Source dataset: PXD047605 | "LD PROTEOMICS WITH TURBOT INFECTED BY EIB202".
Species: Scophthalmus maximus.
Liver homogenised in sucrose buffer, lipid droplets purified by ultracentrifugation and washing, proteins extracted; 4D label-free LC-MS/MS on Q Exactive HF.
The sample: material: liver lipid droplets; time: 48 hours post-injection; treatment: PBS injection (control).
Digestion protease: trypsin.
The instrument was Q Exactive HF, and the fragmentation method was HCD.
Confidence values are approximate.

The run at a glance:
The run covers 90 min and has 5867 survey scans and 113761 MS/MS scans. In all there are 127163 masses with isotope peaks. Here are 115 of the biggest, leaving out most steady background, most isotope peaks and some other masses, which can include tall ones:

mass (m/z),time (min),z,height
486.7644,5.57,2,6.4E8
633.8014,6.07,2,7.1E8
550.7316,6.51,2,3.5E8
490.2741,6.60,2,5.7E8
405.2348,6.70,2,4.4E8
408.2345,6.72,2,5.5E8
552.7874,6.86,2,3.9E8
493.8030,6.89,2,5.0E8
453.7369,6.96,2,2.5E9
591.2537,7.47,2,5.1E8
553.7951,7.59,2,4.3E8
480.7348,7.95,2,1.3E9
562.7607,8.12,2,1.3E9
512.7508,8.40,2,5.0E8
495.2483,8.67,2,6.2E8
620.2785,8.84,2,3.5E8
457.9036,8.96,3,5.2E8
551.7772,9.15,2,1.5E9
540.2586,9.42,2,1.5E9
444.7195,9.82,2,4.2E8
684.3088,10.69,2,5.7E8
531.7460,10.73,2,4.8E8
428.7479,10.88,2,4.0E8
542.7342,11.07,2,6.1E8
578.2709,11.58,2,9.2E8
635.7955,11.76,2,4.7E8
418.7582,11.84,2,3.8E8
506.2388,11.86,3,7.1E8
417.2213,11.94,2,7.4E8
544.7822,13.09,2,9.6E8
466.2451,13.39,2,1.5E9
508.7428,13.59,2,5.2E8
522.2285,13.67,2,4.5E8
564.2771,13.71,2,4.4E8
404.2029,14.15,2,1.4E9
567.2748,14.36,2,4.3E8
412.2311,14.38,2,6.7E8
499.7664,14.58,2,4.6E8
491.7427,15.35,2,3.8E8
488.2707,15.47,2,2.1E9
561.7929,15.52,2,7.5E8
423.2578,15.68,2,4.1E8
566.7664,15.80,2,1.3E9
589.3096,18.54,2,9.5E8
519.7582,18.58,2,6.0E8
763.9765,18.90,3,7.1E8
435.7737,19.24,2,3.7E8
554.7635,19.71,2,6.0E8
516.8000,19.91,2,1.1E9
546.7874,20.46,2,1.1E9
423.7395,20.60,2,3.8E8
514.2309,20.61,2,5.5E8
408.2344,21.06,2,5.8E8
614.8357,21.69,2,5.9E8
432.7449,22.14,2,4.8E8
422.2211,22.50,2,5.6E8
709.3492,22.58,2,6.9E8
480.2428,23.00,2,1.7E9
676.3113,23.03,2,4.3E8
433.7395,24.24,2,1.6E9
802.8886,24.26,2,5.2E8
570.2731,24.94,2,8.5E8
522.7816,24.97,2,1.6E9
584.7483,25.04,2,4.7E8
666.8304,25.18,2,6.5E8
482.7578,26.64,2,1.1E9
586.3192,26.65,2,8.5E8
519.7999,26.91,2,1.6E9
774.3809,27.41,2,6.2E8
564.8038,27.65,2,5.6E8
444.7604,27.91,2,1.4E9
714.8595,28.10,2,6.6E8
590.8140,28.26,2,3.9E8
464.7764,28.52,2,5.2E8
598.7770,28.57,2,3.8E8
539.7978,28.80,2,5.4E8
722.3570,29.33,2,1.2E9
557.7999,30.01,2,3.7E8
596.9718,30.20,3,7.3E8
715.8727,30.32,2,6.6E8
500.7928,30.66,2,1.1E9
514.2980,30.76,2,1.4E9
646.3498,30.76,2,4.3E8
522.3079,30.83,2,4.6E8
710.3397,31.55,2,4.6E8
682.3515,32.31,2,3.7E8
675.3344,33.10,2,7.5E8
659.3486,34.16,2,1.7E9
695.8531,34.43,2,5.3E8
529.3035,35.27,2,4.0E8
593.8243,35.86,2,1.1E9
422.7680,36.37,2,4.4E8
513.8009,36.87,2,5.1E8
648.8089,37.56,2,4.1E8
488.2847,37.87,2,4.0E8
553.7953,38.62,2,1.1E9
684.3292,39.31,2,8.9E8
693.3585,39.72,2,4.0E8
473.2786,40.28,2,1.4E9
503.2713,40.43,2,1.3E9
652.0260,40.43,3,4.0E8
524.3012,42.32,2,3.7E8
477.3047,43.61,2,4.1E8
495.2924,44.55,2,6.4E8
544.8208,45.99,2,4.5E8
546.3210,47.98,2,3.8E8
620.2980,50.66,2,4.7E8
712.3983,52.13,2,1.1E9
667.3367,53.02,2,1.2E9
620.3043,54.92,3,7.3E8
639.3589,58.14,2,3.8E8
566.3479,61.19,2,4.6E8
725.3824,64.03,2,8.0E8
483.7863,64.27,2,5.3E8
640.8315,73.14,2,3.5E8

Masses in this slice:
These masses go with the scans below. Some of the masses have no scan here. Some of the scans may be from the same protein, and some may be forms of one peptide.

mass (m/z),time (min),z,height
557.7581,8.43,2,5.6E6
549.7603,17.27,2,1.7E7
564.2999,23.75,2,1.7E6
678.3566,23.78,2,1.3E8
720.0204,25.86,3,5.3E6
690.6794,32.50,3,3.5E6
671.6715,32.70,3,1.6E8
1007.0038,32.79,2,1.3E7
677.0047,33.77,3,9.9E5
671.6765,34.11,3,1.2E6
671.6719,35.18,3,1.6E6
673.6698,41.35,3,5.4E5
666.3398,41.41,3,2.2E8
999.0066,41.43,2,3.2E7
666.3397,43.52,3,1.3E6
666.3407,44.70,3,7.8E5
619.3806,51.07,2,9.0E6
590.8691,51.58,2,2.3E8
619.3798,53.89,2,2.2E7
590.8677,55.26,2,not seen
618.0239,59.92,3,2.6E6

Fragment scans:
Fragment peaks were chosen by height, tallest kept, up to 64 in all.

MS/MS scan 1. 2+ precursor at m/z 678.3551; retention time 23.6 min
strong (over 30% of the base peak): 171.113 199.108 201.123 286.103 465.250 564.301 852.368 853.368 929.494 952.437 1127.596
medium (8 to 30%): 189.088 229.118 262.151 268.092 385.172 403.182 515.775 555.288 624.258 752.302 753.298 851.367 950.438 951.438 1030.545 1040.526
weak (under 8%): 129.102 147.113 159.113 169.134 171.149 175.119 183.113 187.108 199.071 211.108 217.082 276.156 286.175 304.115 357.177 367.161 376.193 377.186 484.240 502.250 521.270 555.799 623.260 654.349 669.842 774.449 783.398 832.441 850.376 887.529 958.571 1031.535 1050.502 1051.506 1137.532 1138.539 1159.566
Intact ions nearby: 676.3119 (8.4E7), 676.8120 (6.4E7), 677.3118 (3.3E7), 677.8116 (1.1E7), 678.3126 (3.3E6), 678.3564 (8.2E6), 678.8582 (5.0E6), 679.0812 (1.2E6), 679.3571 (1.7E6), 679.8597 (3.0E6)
Candidates:
- EVPTPSQELVEK [99%]
From: Apolipoprotein A-II (apoa2, A0A8D3A066)
Ion assignments:
* 129.102 = y1-H2O+
* 147.113 = y1+
* 201.123 = a2+
* 211.108 = b2-H2O+
* 229.118 = b2+
* 276.156 = y2+
* 465.250 = y8++
* 515.775 = y9++
* 564.301 = y10++
* 654.349 = int(PSQELV)
* 669.842 = precursor-NH3++
* 832.441 = y7+
* 929.494 = y8+
* 1030.545 = y9+
* 1127.596 = y10+

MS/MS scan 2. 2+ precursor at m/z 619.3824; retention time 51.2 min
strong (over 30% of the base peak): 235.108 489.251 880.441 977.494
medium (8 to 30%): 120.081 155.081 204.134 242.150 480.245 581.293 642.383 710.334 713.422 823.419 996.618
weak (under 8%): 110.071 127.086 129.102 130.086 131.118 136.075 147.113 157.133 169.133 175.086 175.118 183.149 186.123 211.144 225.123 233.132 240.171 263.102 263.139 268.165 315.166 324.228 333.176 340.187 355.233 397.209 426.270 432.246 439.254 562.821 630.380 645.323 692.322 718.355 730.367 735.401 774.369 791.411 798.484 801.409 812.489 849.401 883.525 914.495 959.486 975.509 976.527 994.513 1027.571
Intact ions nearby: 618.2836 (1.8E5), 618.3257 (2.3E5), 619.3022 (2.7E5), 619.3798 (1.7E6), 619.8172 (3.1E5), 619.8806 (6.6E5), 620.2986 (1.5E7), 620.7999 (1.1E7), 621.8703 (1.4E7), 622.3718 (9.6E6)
Candidates:
- LQLAVAPLVE(cam)K [75%]
From: Apolipoprotein A-II (apoa2, A0A8D3A066), if the peptide is right
Ion assignments:
* 129.102 = y1-H2O+
* 130.086 = y1-NH3+
* 147.113 = y1+
* 225.123 = b2-NH3+
* 242.150 = b2+
* 315.166 = y2-H2O+
* 333.176 = y2+
* 355.233 = b3+
* 426.270 = b4+
* 432.246 = y3+
* 642.383 = y5+
* 713.422 = y6+
* 812.489 = y7+
* 883.525 = y8+
* 996.618 = y9+

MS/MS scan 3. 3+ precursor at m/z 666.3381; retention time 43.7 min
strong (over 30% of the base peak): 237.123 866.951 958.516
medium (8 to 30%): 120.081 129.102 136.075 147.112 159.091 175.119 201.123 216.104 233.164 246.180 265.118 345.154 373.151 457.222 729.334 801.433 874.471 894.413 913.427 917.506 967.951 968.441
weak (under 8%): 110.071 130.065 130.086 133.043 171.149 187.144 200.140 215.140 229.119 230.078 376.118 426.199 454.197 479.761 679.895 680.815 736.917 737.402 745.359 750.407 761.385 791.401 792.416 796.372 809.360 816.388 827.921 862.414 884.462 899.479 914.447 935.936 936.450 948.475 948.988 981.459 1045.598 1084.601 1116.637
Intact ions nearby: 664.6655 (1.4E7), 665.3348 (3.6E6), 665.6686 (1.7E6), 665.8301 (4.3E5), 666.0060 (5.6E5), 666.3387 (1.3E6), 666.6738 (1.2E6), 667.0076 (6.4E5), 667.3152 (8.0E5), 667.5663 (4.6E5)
Candidates:
- TYMEDLQAKPEFQAVVK [99%]
From: Apolipoprotein A-II (apoa2, A0A8D3A066)
Ion assignments:
* 120.081 = F immonium
* 129.102 = y1-H2O+
* 130.086 = y1-NH3+
* 136.075 = Y immonium
* 147.112 = y1+
* 200.140 = int(AK)
* 201.123 = int(DL-CO)
* 229.119 = int(DL)
* 237.123 = a2+
* 246.180 = y2+
* 265.118 = b2+
* 376.118 = int(MED)
* 736.917 = y13++
* 792.416 = y14-H2O++
* 801.433 = y14++
* 866.951 = y15++
* 917.506 = y8+
* 948.475 = y16++
* 1045.598 = y9+
* 1116.637 = y10+

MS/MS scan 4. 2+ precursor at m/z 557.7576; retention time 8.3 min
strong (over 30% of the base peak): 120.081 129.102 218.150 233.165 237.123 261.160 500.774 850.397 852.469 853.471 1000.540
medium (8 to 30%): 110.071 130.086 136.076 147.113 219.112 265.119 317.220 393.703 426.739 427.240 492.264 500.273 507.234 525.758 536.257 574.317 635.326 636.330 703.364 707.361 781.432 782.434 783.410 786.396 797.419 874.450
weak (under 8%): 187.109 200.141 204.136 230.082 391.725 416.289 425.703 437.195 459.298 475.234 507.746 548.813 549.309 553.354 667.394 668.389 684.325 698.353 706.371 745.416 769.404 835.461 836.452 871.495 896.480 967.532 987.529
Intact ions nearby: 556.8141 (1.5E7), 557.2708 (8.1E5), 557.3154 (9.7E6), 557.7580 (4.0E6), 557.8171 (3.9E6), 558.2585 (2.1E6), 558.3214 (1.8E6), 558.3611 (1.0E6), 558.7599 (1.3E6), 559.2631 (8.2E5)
Relative to scan 3, the neutral mass is about 882.49 Da lighter. The peaks in common include that scan's b2+ and y1+. Shifted by that mass, divided by the ion's charge: scan 3's y15++ to 425.703 (y7++ here), y16++ to 507.234 (y8++ here).
Candidates:
- TYM(ox)EDLQAK [99%]
From: Apolipoprotein A-II (apoa2, A0A8D3A066)
Ion assignments:
* 129.102 = y1-H2O+
* 130.086 = y1-NH3+
* 136.076 = Y immonium
* 147.113 = y1+
* 200.141 = y2-H2O+
* 218.150 = y2+
* 237.123 = a2+
* 265.119 = b2+
* 393.703 = y7-CH4SO++
* 425.703 = y7++
* 459.298 = y4+
* 475.234 = y8-CH4SO++
* 507.234 = y8++
* 525.758 = precursor-CH4SO++
* 574.317 = y5+
* 703.364 = y6+
* 786.396 = y7-CH4SO+
* 850.397 = y7+

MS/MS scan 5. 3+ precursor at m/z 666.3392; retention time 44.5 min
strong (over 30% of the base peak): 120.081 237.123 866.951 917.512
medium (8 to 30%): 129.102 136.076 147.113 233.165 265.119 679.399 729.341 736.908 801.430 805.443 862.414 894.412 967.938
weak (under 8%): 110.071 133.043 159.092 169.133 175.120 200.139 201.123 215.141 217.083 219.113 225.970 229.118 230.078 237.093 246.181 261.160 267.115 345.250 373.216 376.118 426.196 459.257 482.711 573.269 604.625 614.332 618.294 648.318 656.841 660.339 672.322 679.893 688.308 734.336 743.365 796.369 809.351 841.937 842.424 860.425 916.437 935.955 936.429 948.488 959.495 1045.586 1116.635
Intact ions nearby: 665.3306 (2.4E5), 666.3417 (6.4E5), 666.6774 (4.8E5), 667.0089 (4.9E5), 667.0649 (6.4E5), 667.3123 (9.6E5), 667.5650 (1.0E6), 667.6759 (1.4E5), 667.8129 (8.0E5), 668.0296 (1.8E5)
The same precursor as scan 3. The peaks in common include that scan's y1+, y2+, y8+, y10+, y13++, y14++, y15++ and y16++.
Candidates:
- TYMEDLQAKPEFQAVVK [99%]
From: Apolipoprotein A-II (apoa2, A0A8D3A066)
Ion assignments:
* 120.081 = F immonium
* 129.102 = y1-H2O+
* 136.076 = Y immonium
* 147.113 = y1+
* 200.139 = int(AK)
* 201.123 = int(DL-CO)
* 229.118 = int(DL)
* 237.123 = a2+
* 246.181 = y2+
* 265.119 = b2+
* 345.250 = y3+
* 376.118 = int(MED)
* 459.257 = y8++
* 573.269 = int(PEFQA)
* 614.332 = y11-NH3++
* 660.339 = precursor-H2O+++
* 679.399 = y12++
* 736.908 = y13++
* 801.430 = y14++
* 866.951 = y15++
* 917.512 = y8+
* 948.488 = y16++
* 1116.635 = y10+

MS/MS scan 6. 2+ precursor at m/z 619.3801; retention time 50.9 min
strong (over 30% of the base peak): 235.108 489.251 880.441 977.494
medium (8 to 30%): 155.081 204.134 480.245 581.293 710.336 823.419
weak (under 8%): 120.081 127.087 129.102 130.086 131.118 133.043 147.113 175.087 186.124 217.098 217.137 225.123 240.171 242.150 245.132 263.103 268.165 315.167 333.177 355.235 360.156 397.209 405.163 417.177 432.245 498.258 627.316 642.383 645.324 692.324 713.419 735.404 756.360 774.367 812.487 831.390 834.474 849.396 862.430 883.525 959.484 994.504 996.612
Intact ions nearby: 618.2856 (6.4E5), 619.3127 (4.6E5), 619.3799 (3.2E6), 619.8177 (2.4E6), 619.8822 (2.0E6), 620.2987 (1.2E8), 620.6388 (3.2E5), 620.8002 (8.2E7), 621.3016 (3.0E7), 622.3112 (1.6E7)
Candidates:
- LQLAVAPLVE(cam)K [40%]
From: Apolipoprotein A-II (apoa2, A0A8D3A066), if the peptide is right
Ion assignments:
* 129.102 = y1-H2O+
* 130.086 = y1-NH3+
* 147.113 = y1+
* 225.123 = b2-NH3+
* 242.150 = b2+
* 315.167 = y2-H2O+
* 333.177 = y2+
* 355.235 = b3+
* 432.245 = y3+
* 642.383 = y5+
* 713.419 = y6+
* 812.487 = y7+
* 883.525 = y8+
* 996.612 = y9+

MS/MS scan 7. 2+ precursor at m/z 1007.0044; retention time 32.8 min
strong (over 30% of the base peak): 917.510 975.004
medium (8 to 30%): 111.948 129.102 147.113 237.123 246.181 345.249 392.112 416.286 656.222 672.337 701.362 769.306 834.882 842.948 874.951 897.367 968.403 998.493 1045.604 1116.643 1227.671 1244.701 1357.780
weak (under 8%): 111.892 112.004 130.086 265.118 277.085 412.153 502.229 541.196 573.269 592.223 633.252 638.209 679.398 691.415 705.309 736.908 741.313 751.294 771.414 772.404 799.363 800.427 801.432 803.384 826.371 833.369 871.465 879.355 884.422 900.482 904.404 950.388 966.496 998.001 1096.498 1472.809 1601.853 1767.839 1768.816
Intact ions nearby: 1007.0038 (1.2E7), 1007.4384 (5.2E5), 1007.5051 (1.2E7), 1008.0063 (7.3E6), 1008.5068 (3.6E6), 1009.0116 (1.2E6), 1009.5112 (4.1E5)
Compared with scan 5, this peptide measures about 16.00 Da heavier. Recurring here: scan 5's y1+, y2+, y3+, y8+, y10+, y12++, y13++ and y14++. Moved by the same mass, divided by the ion's charge: scan 5's y15++ to 874.951.
Candidates:
- TYM(ox)EDLQAKPEFQAVVK [99%]
From: Apolipoprotein A-II (apoa2, A0A8D3A066)
Ion assignments:
* 129.102 = y1-H2O+
* 130.086 = y1-NH3+
* 147.113 = y1+
* 237.123 = a2+
* 246.181 = y2+
* 265.118 = b2+
* 277.085 = int(M(ox)E)
* 345.249 = y3+
* 392.112 = int(M(ox)ED)
* 412.153 = b3+
* 416.286 = y4+
* 502.229 = int(PEFQ)
* 541.196 = b4+
* 573.269 = int(PEFQA)
* 592.223 = b5-CH4SO+
* 638.209 = b5-H2O+
* 656.222 = b5+
* 672.337 = int(PEFQAV)
* 679.398 = y12++
* 691.415 = y6+
* 705.309 = b6-CH4SO+
* 736.908 = y13++
* 741.313 = a6+
* 751.294 = b6-H2O+
* 769.306 = b6+
* 799.363 = b13++
* 801.432 = y14++
* 826.371 = b14-NH3++
* 833.369 = b7-CH4SO+
* 834.882 = b14++
* 842.948 = y15-CH4SO++
* 874.951 = y15++
* 879.355 = b7-H2O+
* 884.422 = b15++
* 897.367 = b7+
* 900.482 = y8-NH3+
* 904.404 = b8-CH4SO+
* 917.510 = y8+
* 950.388 = b8-H2O+
* 968.403 = b8+
* 975.004 = precursor-CH4SO++
* 998.001 = precursor-H2O++
* 998.493 = precursor-NH3++
* 1045.604 = y9+
* 1096.498 = b9+
* 1116.643 = y10+
* 1227.671 = y11-NH3+
* 1244.701 = y11+
* 1357.780 = y12+
* 1472.809 = y13+
* 1601.853 = y14+
* 1767.839 = b15+

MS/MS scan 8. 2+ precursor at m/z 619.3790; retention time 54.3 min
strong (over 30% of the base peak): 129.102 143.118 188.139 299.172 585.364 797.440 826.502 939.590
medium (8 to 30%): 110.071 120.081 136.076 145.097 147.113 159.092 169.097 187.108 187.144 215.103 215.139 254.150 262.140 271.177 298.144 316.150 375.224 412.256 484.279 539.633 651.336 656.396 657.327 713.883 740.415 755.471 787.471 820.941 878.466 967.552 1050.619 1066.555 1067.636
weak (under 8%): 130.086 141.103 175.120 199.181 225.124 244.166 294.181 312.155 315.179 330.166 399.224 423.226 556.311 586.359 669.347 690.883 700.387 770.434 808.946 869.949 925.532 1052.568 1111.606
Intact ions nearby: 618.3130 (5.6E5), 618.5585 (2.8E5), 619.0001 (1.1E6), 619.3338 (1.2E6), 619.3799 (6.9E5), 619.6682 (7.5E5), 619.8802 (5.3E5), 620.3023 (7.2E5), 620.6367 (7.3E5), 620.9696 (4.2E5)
Candidates:
- (cam)-LQLAVAPLVEK [85%]
From: Apolipoprotein A-II (apoa2, A0A8D3A066)
Ion assignments:
* 129.102 = y1-H2O+
* 130.086 = y1-NH3+
* 143.118 = a1+
* 147.113 = y1+
* 271.177 = a2+
* 299.172 = b2+
* 375.224 = y3+
* 412.256 = b3+
* 585.364 = y5+
* 656.396 = y6+
* 755.471 = y7+
* 826.502 = y8+
* 939.590 = y9+
* 1050.619 = y10-NH3+
* 1067.636 = y10+

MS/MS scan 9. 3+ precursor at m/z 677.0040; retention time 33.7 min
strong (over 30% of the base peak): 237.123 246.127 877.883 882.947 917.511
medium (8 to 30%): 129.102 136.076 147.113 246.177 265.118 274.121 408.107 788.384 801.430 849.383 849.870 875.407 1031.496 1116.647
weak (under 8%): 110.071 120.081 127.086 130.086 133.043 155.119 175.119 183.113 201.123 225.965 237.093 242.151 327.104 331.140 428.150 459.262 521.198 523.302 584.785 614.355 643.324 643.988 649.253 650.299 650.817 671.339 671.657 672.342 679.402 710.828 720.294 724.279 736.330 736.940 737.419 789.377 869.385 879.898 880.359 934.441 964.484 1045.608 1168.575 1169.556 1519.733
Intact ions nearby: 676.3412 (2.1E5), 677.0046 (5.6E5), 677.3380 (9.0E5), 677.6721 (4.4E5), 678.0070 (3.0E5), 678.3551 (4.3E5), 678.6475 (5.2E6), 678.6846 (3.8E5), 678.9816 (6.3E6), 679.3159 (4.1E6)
Relative to scan 5, this peptide measures about 31.99 Da heavier. The peaks in common include scan 5's b2+, y1+, y2+, y8+, y8++, y10+, y12++ and y14++. Shifted by that mass, divided by the ion's charge: scan 5's y15++ to 882.947, y16++ to 964.484.
Candidates:
- TYM(diox)EDLQAKPEFQAVVK [90%]
From: Apolipoprotein A-II (apoa2, A0A8D3A066)
Ion assignments:
* 120.081 = F immonium
* 129.102 = y1-H2O+
* 130.086 = y1-NH3+
* 136.076 = Y immonium
* 147.113 = y1+
* 237.123 = a2+
* 242.151 = int(LQ)
* 246.177 = y2+
* 265.118 = b2+
* 327.104 = int(YM(diox))
* 408.107 = int(M(diox)ED)
* 428.150 = b3+
* 459.262 = y8++
* 523.302 = y9++
* 643.324 = y16+++
* 671.339 = precursor-NH3+++
* 679.402 = y12++
* 801.430 = y14++
* 882.947 = y15++
* 917.511 = y8+
* 964.484 = y16++
* 1045.608 = y9+
* 1116.647 = y10+

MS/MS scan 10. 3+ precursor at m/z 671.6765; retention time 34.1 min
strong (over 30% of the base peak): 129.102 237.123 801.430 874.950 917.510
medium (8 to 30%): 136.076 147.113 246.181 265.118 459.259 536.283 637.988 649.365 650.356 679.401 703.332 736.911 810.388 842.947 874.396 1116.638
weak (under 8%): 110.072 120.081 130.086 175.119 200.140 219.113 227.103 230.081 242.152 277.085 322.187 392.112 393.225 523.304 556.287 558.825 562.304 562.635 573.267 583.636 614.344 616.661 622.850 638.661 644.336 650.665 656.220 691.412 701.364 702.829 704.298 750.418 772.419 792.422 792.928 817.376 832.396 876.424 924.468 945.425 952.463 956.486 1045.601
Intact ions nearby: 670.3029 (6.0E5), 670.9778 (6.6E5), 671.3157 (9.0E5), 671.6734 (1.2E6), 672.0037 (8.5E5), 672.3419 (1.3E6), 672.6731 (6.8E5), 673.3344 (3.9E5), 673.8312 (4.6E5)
Same neutral mass as scan 7, in a different charge state. The peaks in common include that scan's y6+, y8+, y9+, y10+, y12++, y13++, y14++ and y15++.
Candidates:
- TYM(ox)EDLQAKPEFQAVVK [90%]
From: Apolipoprotein A-II (apoa2, A0A8D3A066)
Ion assignments:
* 120.081 = F immonium
* 129.102 = y1-H2O+
* 130.086 = y1-NH3+
* 136.076 = Y immonium
* 147.113 = y1+
* 200.140 = int(AK)
* 227.103 = int(PE)
* 237.123 = a2+
* 242.152 = int(LQ)
* 246.181 = y2+
* 265.118 = b2+
* 277.085 = int(M(ox)E)
* 392.112 = int(M(ox)ED)
* 459.259 = y8++
* 523.304 = y9++
* 558.825 = y10++
* 573.267 = int(PEFQA)
* 583.636 = y15+++
* 614.344 = y11-NH3++
* 622.850 = y11++
* 637.988 = y16+++
* 656.220 = b5+
* 679.401 = y12++
* 691.412 = y6+
* 736.911 = y13++
* 792.422 = y14-H2O++
* 792.928 = y14-NH3++
* 801.430 = y14++
* 842.947 = y15-CH4SO++
* 874.950 = y15++
* 917.510 = y8+
* 956.486 = y16++
* 1045.601 = y9+
* 1116.638 = y10+
Probable co-eluting peptide: VHLDAITSDNAGNM(ox)YAFR (3+), giving y1+ 175.119, y2+ 322.187, y3+ 393.225, b5+ 536.283, y4+ 556.287, b6+ 649.365, b7+ 750.418, y8+ 945.425

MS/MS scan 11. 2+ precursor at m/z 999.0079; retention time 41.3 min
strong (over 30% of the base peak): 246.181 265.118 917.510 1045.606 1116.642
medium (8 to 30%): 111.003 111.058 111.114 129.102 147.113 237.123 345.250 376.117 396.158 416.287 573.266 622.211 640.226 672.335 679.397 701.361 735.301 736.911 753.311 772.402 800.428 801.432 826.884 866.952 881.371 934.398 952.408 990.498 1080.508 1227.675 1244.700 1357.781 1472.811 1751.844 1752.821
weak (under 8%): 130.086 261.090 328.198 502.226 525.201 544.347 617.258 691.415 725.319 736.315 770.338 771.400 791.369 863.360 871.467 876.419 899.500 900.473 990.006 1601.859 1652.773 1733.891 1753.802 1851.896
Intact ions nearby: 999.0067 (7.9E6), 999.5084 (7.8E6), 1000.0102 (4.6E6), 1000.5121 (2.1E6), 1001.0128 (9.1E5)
The same neutral mass as scan 5, in a different charge state, but 3 min earlier. Shared peaks include that scan's y2+, y3+, y8+, y10+, y12++, y13++, y14++ and y15++.
Candidates:
- TYMEDLQAKPEFQAVVK [99%]
From: Apolipoprotein A-II (apoa2, A0A8D3A066)
Ion assignments:
* 129.102 = y1-H2O+
* 130.086 = y1-NH3+
* 147.113 = y1+
* 237.123 = a2+
* 246.181 = y2+
* 261.090 = int(ME)
* 265.118 = b2+
* 328.198 = int(QAK)
* 345.250 = y3+
* 376.117 = int(MED)
* 396.158 = b3+
* 416.287 = y4+
* 502.226 = int(PEFQ)
* 525.201 = b4+
* 544.347 = y5+
* 573.266 = int(PEFQA)
* 640.226 = b5+
* 672.335 = int(PEFQAV)
* 679.397 = y12++
* 691.415 = y6+
* 725.319 = a6+
* 735.301 = b6-H2O+
* 736.911 = y13++
* 753.311 = b6+
* 791.369 = b13++
* 801.432 = y14++
* 826.884 = b14++
* 863.360 = b7-H2O+
* 866.952 = y15++
* 876.419 = b15++
* 881.371 = b7+
* 899.500 = y8-H2O+
* 917.510 = y8+
* 934.398 = b8-H2O+
* 952.408 = b8+
* 990.006 = precursor-H2O++
* 990.498 = precursor-NH3++
* 1045.606 = y9+
* 1080.508 = b9+
* 1116.642 = y10+
* 1227.675 = y11-NH3+
* 1244.700 = y11+
* 1357.781 = y12+
* 1472.811 = y13+
* 1601.859 = y14+
* 1652.773 = b14+
* 1751.844 = b15+

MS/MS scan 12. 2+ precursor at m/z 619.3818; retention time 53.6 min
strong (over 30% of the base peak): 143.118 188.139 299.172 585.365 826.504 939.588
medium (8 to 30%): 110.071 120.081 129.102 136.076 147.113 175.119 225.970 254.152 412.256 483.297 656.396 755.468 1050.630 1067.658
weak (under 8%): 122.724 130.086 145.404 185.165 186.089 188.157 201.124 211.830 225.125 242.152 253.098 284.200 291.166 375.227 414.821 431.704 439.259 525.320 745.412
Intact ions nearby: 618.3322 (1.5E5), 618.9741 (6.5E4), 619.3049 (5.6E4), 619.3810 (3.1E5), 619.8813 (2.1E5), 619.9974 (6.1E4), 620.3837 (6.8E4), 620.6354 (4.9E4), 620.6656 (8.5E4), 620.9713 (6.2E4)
The same precursor as scan 8. The peaks in common include scan 8's y1+, y3+, y5+, y6+, y7+, y8+, y9+ and y10+.
Candidates:
- (cam)-LQLAVAPLVEK [85%]
From: Apolipoprotein A-II (apoa2, A0A8D3A066)
Ion assignments:
* 129.102 = y1-H2O+
* 130.086 = y1-NH3+
* 143.118 = a1+
* 147.113 = y1+
* 242.152 = int(QL)
* 284.200 = int(LAV)
* 299.172 = b2+
* 375.227 = y3+
* 412.256 = b3+
* 439.259 = int(PLVE)
* 483.297 = b4+
* 525.320 = y10-H2O++
* 585.365 = y5+
* 656.396 = y6+
* 755.468 = y7+
* 826.504 = y8+
* 939.588 = y9+
* 1050.630 = y10-NH3+
* 1067.658 = y10+

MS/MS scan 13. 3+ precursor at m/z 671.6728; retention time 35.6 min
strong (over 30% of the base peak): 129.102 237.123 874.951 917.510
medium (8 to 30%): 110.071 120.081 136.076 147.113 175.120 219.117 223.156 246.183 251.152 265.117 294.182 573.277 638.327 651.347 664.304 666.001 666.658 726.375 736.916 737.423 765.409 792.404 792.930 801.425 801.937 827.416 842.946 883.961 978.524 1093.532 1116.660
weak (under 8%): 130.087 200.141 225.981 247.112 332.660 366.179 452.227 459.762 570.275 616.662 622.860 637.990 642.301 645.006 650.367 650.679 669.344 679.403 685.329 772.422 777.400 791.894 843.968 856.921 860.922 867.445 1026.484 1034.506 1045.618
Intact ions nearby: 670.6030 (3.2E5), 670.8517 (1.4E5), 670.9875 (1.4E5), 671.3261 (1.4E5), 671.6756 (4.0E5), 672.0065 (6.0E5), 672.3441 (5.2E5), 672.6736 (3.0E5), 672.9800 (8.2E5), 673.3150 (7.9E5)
Same neutral mass as scan 7, in a different charge state, but 3 min later. Shared peaks include scan 7's y2+, y8+, y9+, y10+, y12++, y13++, y14++ and y15++.
Candidates:
- TYM(ox)EDLQAKPEFQAVVK [99%]
From: Apolipoprotein A-II (apoa2, A0A8D3A066)
Ion assignments:
* 120.081 = F immonium
* 129.102 = y1-H2O+
* 130.087 = y1-NH3+
* 136.076 = Y immonium
* 147.113 = y1+
* 200.141 = int(AK)
* 237.123 = a2+
* 246.183 = y2+
* 247.112 = b2-H2O+
* 265.117 = b2+
* 622.860 = y11++
* 637.990 = y16+++
* 638.327 = y16+++ 13C
* 666.001 = precursor-NH3+++
* 679.403 = y12++
* 736.916 = y13++
* 737.423 = y13++ 13C
* 792.930 = y14-NH3++
* 801.425 = y14++
* 874.951 = y15++
* 917.510 = y8+
* 1045.618 = y9+
* 1116.660 = y10+

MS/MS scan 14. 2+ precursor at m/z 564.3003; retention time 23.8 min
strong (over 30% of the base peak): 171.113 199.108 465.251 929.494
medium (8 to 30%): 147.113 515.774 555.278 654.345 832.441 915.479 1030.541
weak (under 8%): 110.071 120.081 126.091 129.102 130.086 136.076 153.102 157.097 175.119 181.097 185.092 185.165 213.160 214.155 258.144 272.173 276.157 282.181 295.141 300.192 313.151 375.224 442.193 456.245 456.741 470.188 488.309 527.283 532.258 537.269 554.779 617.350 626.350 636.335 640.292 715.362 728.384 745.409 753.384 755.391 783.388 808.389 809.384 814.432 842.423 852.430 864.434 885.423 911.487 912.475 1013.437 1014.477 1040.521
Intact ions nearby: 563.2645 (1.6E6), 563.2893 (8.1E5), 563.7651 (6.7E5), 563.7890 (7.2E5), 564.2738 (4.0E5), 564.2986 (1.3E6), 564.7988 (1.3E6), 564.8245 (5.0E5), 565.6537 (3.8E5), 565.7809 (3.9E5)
Relative to scan 1, the neutral mass is about 228.11 Da lighter. Recurring here: that scan's y1+, y2+, y7+, y8+, y8++, y9+ and y9++.
Candidates:
- PTPSQELVEK [99%]
From: Apolipoprotein A-II (apoa2, A0A8D3A066)
Ion assignments:
* 129.102 = y1-H2O+
* 130.086 = y1-NH3+
* 147.113 = y1+
* 157.097 = int(PS-CO)
* 171.113 = a2+
* 181.097 = b2-H2O+
* 185.092 = int(PS)
* 185.165 = int(LV-CO)
* 199.108 = b2+
* 213.160 = int(LV)
* 258.144 = y2-H2O+
* 276.157 = y2+
* 295.141 = int(PSQ-H2O)
* 313.151 = int(PSQ)
* 375.224 = y3+
* 442.193 = int(PSQE)
* 456.245 = y8-H2O++
* 456.741 = y8-NH3++
* 465.251 = y8++
* 488.309 = y4+
* 515.774 = y9++
* 555.278 = int(PSQEL)
* 617.350 = y5+
* 640.292 = b6+
* 654.345 = int(PSQELV)
* 728.384 = y6-NH3+
* 745.409 = y6+
* 753.384 = b7+
* 814.432 = y7-H2O+
* 832.441 = y7+
* 911.487 = y8-H2O+
* 912.475 = y8-NH3+
* 929.494 = y8+
* 1030.541 = y9+

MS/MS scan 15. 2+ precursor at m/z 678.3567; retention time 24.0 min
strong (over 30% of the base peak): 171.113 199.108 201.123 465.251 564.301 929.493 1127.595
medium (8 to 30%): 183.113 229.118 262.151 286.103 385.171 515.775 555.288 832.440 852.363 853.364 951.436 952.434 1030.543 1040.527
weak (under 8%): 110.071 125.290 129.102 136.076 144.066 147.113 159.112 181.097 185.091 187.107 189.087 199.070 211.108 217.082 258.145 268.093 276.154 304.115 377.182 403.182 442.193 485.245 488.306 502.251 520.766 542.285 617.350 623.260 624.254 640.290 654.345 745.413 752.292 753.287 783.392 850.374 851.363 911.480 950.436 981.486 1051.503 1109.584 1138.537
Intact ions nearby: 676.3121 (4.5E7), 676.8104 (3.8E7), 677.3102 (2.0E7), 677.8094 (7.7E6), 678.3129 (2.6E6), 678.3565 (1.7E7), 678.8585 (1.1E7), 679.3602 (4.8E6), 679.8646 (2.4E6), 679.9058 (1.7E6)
Same precursor as scan 1 and at about the same time. The peaks in common include scan 1's y2+, y7+, y8+, y8++, y9+, y9++, y10+ and y10++.
Candidates:
- EVPTPSQELVEK [99%]
From: Apolipoprotein A-II (apoa2, A0A8D3A066)
Ion assignments:
* 129.102 = y1-H2O+
* 147.113 = y1+
* 171.113 = int(PT-CO)
* 181.097 = int(PT-H2O)
* 185.091 = int(PS)
* 199.108 = int(PT)
* 201.123 = a2+
* 211.108 = b2-H2O+
* 229.118 = b2+
* 258.145 = y2-H2O+
* 276.154 = y2+
* 442.193 = int(PSQE)
* 465.251 = y8++
* 488.306 = y4+
* 515.775 = y9++
* 564.301 = y10++
* 617.350 = y5+
* 640.290 = int(PTPSQE)
* 654.345 = int(PSQELV)
* 745.413 = y6+
* 832.440 = y7+
* 911.480 = y8-H2O+
* 929.493 = y8+
* 981.486 = b9+
* 1030.543 = y9+
* 1109.584 = y10-H2O+
* 1127.595 = y10+

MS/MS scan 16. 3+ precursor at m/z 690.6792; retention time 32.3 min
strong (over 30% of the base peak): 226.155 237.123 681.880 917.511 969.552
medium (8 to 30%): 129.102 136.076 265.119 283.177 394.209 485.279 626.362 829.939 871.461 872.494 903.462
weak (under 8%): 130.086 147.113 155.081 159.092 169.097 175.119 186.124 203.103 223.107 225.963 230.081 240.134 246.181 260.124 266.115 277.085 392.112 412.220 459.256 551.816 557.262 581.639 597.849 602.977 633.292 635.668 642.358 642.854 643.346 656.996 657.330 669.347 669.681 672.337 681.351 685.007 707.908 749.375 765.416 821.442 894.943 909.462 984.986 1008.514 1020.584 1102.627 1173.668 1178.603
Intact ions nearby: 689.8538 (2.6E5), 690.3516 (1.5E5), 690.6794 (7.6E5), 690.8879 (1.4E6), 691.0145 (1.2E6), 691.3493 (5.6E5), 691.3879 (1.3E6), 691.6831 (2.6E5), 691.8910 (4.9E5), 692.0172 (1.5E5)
Relative to scan 10, the neutral mass is about 57.01 Da heavier. Shared peaks include that scan's b2+, y1+, y2+, y8+ and y8++. Moved by the same mass, divided by the ion's charge: scan 10's y9+ to 1102.627, y9++ to 551.816, y10+ to 1173.668, y12++ to 707.908, y13++ to 765.416.
Candidates:
- TYM(ox)EDLQAK(cam)PEFQAVVK [90%]
From: Apolipoprotein A-II (apoa2, A0A8D3A066)
Ion assignments:
* 129.102 = y1-H2O+
* 130.086 = y1-NH3+
* 136.076 = Y immonium
* 147.113 = y1+
* 237.123 = a2+
* 246.181 = y2+
* 265.119 = b2+
* 392.112 = int(M(ox)ED)
* 394.209 = int(K(cam)PE-H2O)
* 412.220 = int(K(cam)PE)
* 459.256 = y8++
* 551.816 = y9++
* 642.358 = y11-H2O++
* 642.854 = y11-NH3++
* 656.996 = y16+++
* 657.330 = y16+++ 13C
* 669.347 = precursor-CH4SO+++
* 669.681 = precursor-CH4SO+++ 13C
* 672.337 = int(PEFQAV)
* 685.007 = precursor-NH3+++
* 707.908 = y12++
* 765.416 = y13++
* 829.939 = y14++
* 871.461 = y15-CH4SO++
* 894.943 = y15-NH3++
* 903.462 = y15++
* 917.511 = y8+
* 984.986 = y16++
* 1102.627 = y9+
* 1173.668 = y10+

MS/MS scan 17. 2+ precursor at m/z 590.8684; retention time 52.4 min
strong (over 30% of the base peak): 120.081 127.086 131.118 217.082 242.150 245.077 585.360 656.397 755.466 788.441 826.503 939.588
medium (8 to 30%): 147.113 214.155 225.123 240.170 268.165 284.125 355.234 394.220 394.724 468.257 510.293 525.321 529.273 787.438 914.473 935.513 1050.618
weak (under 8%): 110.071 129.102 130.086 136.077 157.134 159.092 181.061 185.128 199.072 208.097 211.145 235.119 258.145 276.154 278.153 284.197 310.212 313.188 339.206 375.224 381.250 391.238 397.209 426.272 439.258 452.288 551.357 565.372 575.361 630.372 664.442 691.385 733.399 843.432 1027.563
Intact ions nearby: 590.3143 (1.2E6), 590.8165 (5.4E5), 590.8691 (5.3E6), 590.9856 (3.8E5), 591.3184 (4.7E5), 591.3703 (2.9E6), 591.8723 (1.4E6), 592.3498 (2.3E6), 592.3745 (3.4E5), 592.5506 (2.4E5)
Compared with scan 8, this peptide measures about 57.02 Da lighter. Recurring here: scan 8's y1+, y3+, y5+, y6+, y7+, y8+ and y9+. Shifted by that mass: that scan's b2+ to 242.150, b3+ to 355.234.
Candidates:
- LQLAVAPLVEK [99%]
From: Apolipoprotein A-II (apoa2, A0A8D3A066)
Ion assignments:
* 129.102 = y1-H2O+
* 130.086 = y1-NH3+
* 147.113 = y1+
* 157.134 = int(LA-CO)
* 185.128 = int(LA)
* 211.145 = int(PL)
* 214.155 = a2+
* 225.123 = b2-NH3+
* 242.150 = b2+
* 258.145 = y2-H2O+
* 268.165 = int(VAP)
* 276.154 = y2+
* 284.197 = int(LAV)
* 310.212 = int(PLV)
* 313.188 = int(QLA)
* 355.234 = b3+
* 375.224 = y3+
* 381.250 = int(VAPL)
* 426.272 = b4+
* 439.258 = int(PLVE)
* 525.321 = y10-H2O++
* 585.360 = y5+
* 656.397 = y6+
* 755.466 = y7+
* 826.503 = y8+
* 939.588 = y9+
* 1050.618 = y10-NH3+

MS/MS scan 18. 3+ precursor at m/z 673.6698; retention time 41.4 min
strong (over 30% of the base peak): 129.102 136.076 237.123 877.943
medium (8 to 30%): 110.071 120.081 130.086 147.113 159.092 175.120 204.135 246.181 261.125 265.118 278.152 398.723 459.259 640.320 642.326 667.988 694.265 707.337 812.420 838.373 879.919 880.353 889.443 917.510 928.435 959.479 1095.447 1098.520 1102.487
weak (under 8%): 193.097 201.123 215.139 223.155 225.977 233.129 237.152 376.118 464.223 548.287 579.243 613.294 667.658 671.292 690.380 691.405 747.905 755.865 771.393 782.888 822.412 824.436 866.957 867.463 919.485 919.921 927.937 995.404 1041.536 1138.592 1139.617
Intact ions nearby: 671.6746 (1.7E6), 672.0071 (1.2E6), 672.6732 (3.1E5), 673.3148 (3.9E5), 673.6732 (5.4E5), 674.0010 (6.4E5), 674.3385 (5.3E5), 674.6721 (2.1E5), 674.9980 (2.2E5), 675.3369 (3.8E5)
Against scan 11, this peptide measures about 21.99 Da heavier. Recurring here: scan 11's b2+, y1+, y2+ and y8+. Shifted by that mass, divided by the ion's charge: scan 11's b9+ to 1102.487, y13++ to 747.905, y14++ to 812.420, y15++ to 877.943.
Candidates:
- TYMEDLQAKPEFQAVVK plus a sodium ion in place of a proton (+21.982 Da), site not determined [90%]
From: Apolipoprotein A-II (apoa2, A0A8D3A066)
Ion assignments:
* 120.081 = F immonium
* 129.102 = y1-H2O+
* 130.086 = y1-NH3+
* 136.076 = Y immonium
* 147.113 = y1+
* 237.123 = a2+
* 246.181 = y2+
* 265.118 = b2+
* 459.259 = y8++
* 667.658 = precursor-H2O+++
* 667.988 = precursor-NH3+++
* 747.905 = y13++
* 812.420 = y14++
* 877.943 = y15++
* 917.510 = y8+
* 927.937 = b16-H2O++
* 928.435 = b16-NH3++
* 959.479 = y16++
* 1102.487 = b9+

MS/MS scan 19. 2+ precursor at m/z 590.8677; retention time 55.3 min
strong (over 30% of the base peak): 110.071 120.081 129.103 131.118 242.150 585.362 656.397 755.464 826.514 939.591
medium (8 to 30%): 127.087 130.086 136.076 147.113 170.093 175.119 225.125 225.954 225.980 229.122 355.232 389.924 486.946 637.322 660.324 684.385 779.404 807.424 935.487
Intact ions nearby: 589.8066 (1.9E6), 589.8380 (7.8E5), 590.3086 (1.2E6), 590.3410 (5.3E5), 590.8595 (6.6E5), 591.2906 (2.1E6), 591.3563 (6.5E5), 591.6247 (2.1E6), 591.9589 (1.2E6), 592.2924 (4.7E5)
Same precursor as scan 17, but 3 min later. Shared peaks include that scan's b2+, b3+, y1+, y5+, y6+, y7+, y8+ and y9+.
Candidates:
- LQLAVAPLVEK [99%]
From: Apolipoprotein A-II (apoa2, A0A8D3A066)
Ion assignments:
* 129.103 = y1-H2O+
* 130.086 = y1-NH3+
* 147.113 = y1+
* 225.125 = b2-NH3+
* 242.150 = b2+
* 355.232 = b3+
* 585.362 = y5+
* 656.397 = y6+
* 755.464 = y7+
* 826.514 = y8+
* 939.591 = y9+

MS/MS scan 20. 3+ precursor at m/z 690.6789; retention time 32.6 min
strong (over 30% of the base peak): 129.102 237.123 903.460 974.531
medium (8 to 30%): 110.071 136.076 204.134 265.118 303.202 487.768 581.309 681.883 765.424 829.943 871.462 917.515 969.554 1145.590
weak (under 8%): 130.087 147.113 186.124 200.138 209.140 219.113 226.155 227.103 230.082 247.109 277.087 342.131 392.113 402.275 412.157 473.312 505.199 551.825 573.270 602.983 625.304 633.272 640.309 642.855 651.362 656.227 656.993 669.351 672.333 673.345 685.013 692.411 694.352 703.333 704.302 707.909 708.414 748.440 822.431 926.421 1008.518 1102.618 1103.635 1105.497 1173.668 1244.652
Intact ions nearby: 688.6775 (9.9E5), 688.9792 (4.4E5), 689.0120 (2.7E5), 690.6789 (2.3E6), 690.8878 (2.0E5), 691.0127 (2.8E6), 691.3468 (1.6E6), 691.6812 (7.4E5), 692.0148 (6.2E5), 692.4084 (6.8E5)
Candidates: unknown

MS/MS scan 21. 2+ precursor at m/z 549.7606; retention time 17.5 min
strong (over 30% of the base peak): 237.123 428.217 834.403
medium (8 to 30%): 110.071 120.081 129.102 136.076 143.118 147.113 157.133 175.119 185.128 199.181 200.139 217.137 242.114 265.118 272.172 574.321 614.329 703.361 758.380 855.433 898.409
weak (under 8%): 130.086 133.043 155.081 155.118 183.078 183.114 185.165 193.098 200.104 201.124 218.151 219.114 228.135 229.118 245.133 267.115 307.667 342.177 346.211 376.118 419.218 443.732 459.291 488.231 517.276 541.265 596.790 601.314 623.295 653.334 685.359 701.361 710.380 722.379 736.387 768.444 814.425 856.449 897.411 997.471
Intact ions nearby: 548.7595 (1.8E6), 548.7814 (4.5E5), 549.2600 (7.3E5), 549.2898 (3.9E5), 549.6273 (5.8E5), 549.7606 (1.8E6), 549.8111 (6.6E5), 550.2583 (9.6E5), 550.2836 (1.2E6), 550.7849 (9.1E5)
Compared with scan 4, the neutral mass is about 15.99 Da lighter. The peaks in common include that scan's b2+, y1+, y2+, y4+, y5+ and y6+. Shifted by that mass: that scan's y7+ to 834.403.
Candidates:
- TYMEDLQAK [99%]
From: Apolipoprotein A-II (apoa2, A0A8D3A066)
Ion assignments:
* 129.102 = y1-H2O+
* 130.086 = y1-NH3+
* 136.076 = Y immonium
* 147.113 = y1+
* 200.139 = y2-H2O+
* 201.124 = y2-NH3+
* 218.151 = y2+
* 237.123 = a2+
* 265.118 = b2+
* 346.211 = y3+
* 376.118 = int(MED)
* 428.217 = int(DLQA)
* 459.291 = y4+
* 574.321 = y5+
* 685.359 = y6-H2O+
* 703.361 = y6+
* 834.403 = y7+
* 997.471 = y8+

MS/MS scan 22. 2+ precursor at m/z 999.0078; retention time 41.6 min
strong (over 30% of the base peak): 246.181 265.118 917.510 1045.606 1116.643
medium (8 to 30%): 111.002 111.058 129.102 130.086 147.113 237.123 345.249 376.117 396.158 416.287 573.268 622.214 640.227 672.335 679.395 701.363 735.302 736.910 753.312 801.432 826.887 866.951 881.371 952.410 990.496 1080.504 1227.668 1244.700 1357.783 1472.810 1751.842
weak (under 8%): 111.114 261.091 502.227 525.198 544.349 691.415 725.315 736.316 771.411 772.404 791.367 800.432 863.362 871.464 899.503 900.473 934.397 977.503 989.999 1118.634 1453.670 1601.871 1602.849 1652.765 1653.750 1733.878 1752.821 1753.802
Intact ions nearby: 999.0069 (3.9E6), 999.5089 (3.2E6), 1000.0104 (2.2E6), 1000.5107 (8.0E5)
Same precursor as scan 11 and at about the same time. The peaks in common include that scan's y10+, y11+, y12+, y12++, y13+, y13++, y14++ and y15++.
Candidates:
- TYMEDLQAKPEFQAVVK [99%]
From: Apolipoprotein A-II (apoa2, A0A8D3A066)
Ion assignments:
* 129.102 = y1-H2O+
* 130.086 = y1-NH3+
* 147.113 = y1+
* 237.123 = a2+
* 246.181 = y2+
* 261.091 = int(ME)
* 265.118 = b2+
* 345.249 = y3+
* 376.117 = int(MED)
* 396.158 = b3+
* 416.287 = y4+
* 502.227 = int(PEFQ)
* 525.198 = b4+
* 544.349 = y5+
* 573.268 = int(PEFQA)
* 622.214 = b5-H2O+
* 640.227 = b5+
* 672.335 = int(PEFQAV)
* 679.395 = y12++
* 691.415 = y6+
* 725.315 = a6+
* 735.302 = b6-H2O+
* 736.910 = y13++
* 753.312 = b6+
* 791.367 = b13++
* 801.432 = y14++
* 826.887 = b14++
* 863.362 = b7-H2O+
* 866.951 = y15++
* 881.371 = b7+
* 899.503 = y8-H2O+
* 917.510 = y8+
* 934.397 = b8-H2O+
* 952.410 = b8+
* 989.999 = precursor-H2O++
* 990.496 = precursor-NH3++
* 1045.606 = y9+
* 1080.504 = b9+
* 1116.643 = y10+
* 1227.668 = y11-NH3+
* 1244.700 = y11+
* 1357.783 = y12+
* 1453.670 = b12+
* 1472.810 = y13+
* 1652.765 = b14+
* 1751.842 = b15+

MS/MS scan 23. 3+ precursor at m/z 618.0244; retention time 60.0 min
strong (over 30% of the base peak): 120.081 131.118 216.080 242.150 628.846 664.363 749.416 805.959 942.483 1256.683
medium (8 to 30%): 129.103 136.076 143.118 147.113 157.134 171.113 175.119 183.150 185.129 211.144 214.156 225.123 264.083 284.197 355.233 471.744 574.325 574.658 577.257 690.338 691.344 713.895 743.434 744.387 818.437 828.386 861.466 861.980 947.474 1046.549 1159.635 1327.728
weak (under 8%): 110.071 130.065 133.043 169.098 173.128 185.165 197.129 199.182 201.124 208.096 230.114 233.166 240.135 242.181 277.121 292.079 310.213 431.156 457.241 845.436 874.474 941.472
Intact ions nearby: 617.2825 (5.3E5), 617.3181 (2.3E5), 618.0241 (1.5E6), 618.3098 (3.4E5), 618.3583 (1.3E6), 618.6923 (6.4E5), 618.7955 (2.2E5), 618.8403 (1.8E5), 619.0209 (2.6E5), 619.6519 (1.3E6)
Relative to scan 17, this peptide measures about 671.33 Da heavier. Recurring here: scan 17's b2+ and b3+. Moved by the same mass: scan 17's y1+ to 818.437 (y7+ here), y2+ to 947.474 (y8+ here), y3+ to 1046.549 (y9+ here), y5+ to 1256.683 (y11+ here), y6+ to 1327.728 (y12+ here).
Candidates:
- LQLAVAPLVEKIGESER [99%]
From: Apolipoprotein A-II (apoa2, A0A8D3A066)
Ion assignments:
* 143.118 = int(AV-CO)
* 157.134 = int(LA-CO)
* 169.098 = int(AP)
* 171.113 = int(AV)
* 175.119 = y1+
* 183.150 = int(PL-CO)
* 185.129 = int(LA)
* 211.144 = int(PL)
* 214.156 = a2+
* 225.123 = b2-NH3+
* 242.150 = b2+
* 284.197 = int(LAV)
* 310.213 = int(PLV)
* 355.233 = b3+
* 577.257 = y5+
* 628.846 = y11++
* 664.363 = y12++
* 690.338 = y6+
* 713.895 = y13++
* 749.416 = y14++
* 805.959 = y15++
* 818.437 = y7+
* 947.474 = y8+
* 1046.549 = y9+
* 1159.635 = y10+
* 1256.683 = y11+
* 1327.728 = y12+

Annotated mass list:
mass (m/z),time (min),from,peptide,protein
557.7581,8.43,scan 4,TYM(ox)EDLQAK,apoa2
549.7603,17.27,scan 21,TYMEDLQAK,apoa2
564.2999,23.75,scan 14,PTPSQELVEK,apoa2
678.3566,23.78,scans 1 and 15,EVPTPSQELVEK,apoa2
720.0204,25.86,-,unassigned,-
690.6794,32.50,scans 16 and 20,TYM(ox)EDLQAK(cam)PEFQAVVK,apoa2
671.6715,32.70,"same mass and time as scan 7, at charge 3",TYM(ox)EDLQAKPEFQAVVK,apoa2
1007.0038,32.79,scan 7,TYM(ox)EDLQAKPEFQAVVK,apoa2
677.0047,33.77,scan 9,TYM(diox)EDLQAKPEFQAVVK,apoa2
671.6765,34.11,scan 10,TYM(ox)EDLQAKPEFQAVVK,apoa2
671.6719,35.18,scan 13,TYM(ox)EDLQAKPEFQAVVK,apoa2
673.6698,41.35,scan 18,"TYMEDLQAKPEFQAVVK plus a sodium ion in place of a proton (+21.982 Da), site not determined",apoa2
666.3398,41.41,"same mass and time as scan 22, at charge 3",TYMEDLQAKPEFQAVVK,apoa2
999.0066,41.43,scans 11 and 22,TYMEDLQAKPEFQAVVK,apoa2
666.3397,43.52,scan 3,TYMEDLQAKPEFQAVVK,apoa2
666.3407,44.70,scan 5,TYMEDLQAKPEFQAVVK,apoa2
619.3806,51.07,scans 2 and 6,LQLAVAPLVE(cam)K (uncertain),"apoa2, if the peptide is right"
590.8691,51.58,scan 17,LQLAVAPLVEK,apoa2
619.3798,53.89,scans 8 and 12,(cam)-LQLAVAPLVEK,apoa2
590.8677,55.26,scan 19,LQLAVAPLVEK,apoa2
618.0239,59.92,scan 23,LQLAVAPLVEKIGESER,apoa2

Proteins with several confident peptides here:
- Scans 1, 3, 4, 5, 7, 8, 9, 10, 11, 12, 13, 14, 15, 16, 17, 18, 19, 21, 22 and 23: 6 peptides of Apolipoprotein A-II (apoa2, A0A8D3A066). These scans cover residues 63-74, 93-109 and 115-131 of its 185 residues. Scans 2 and 6 may belong here too.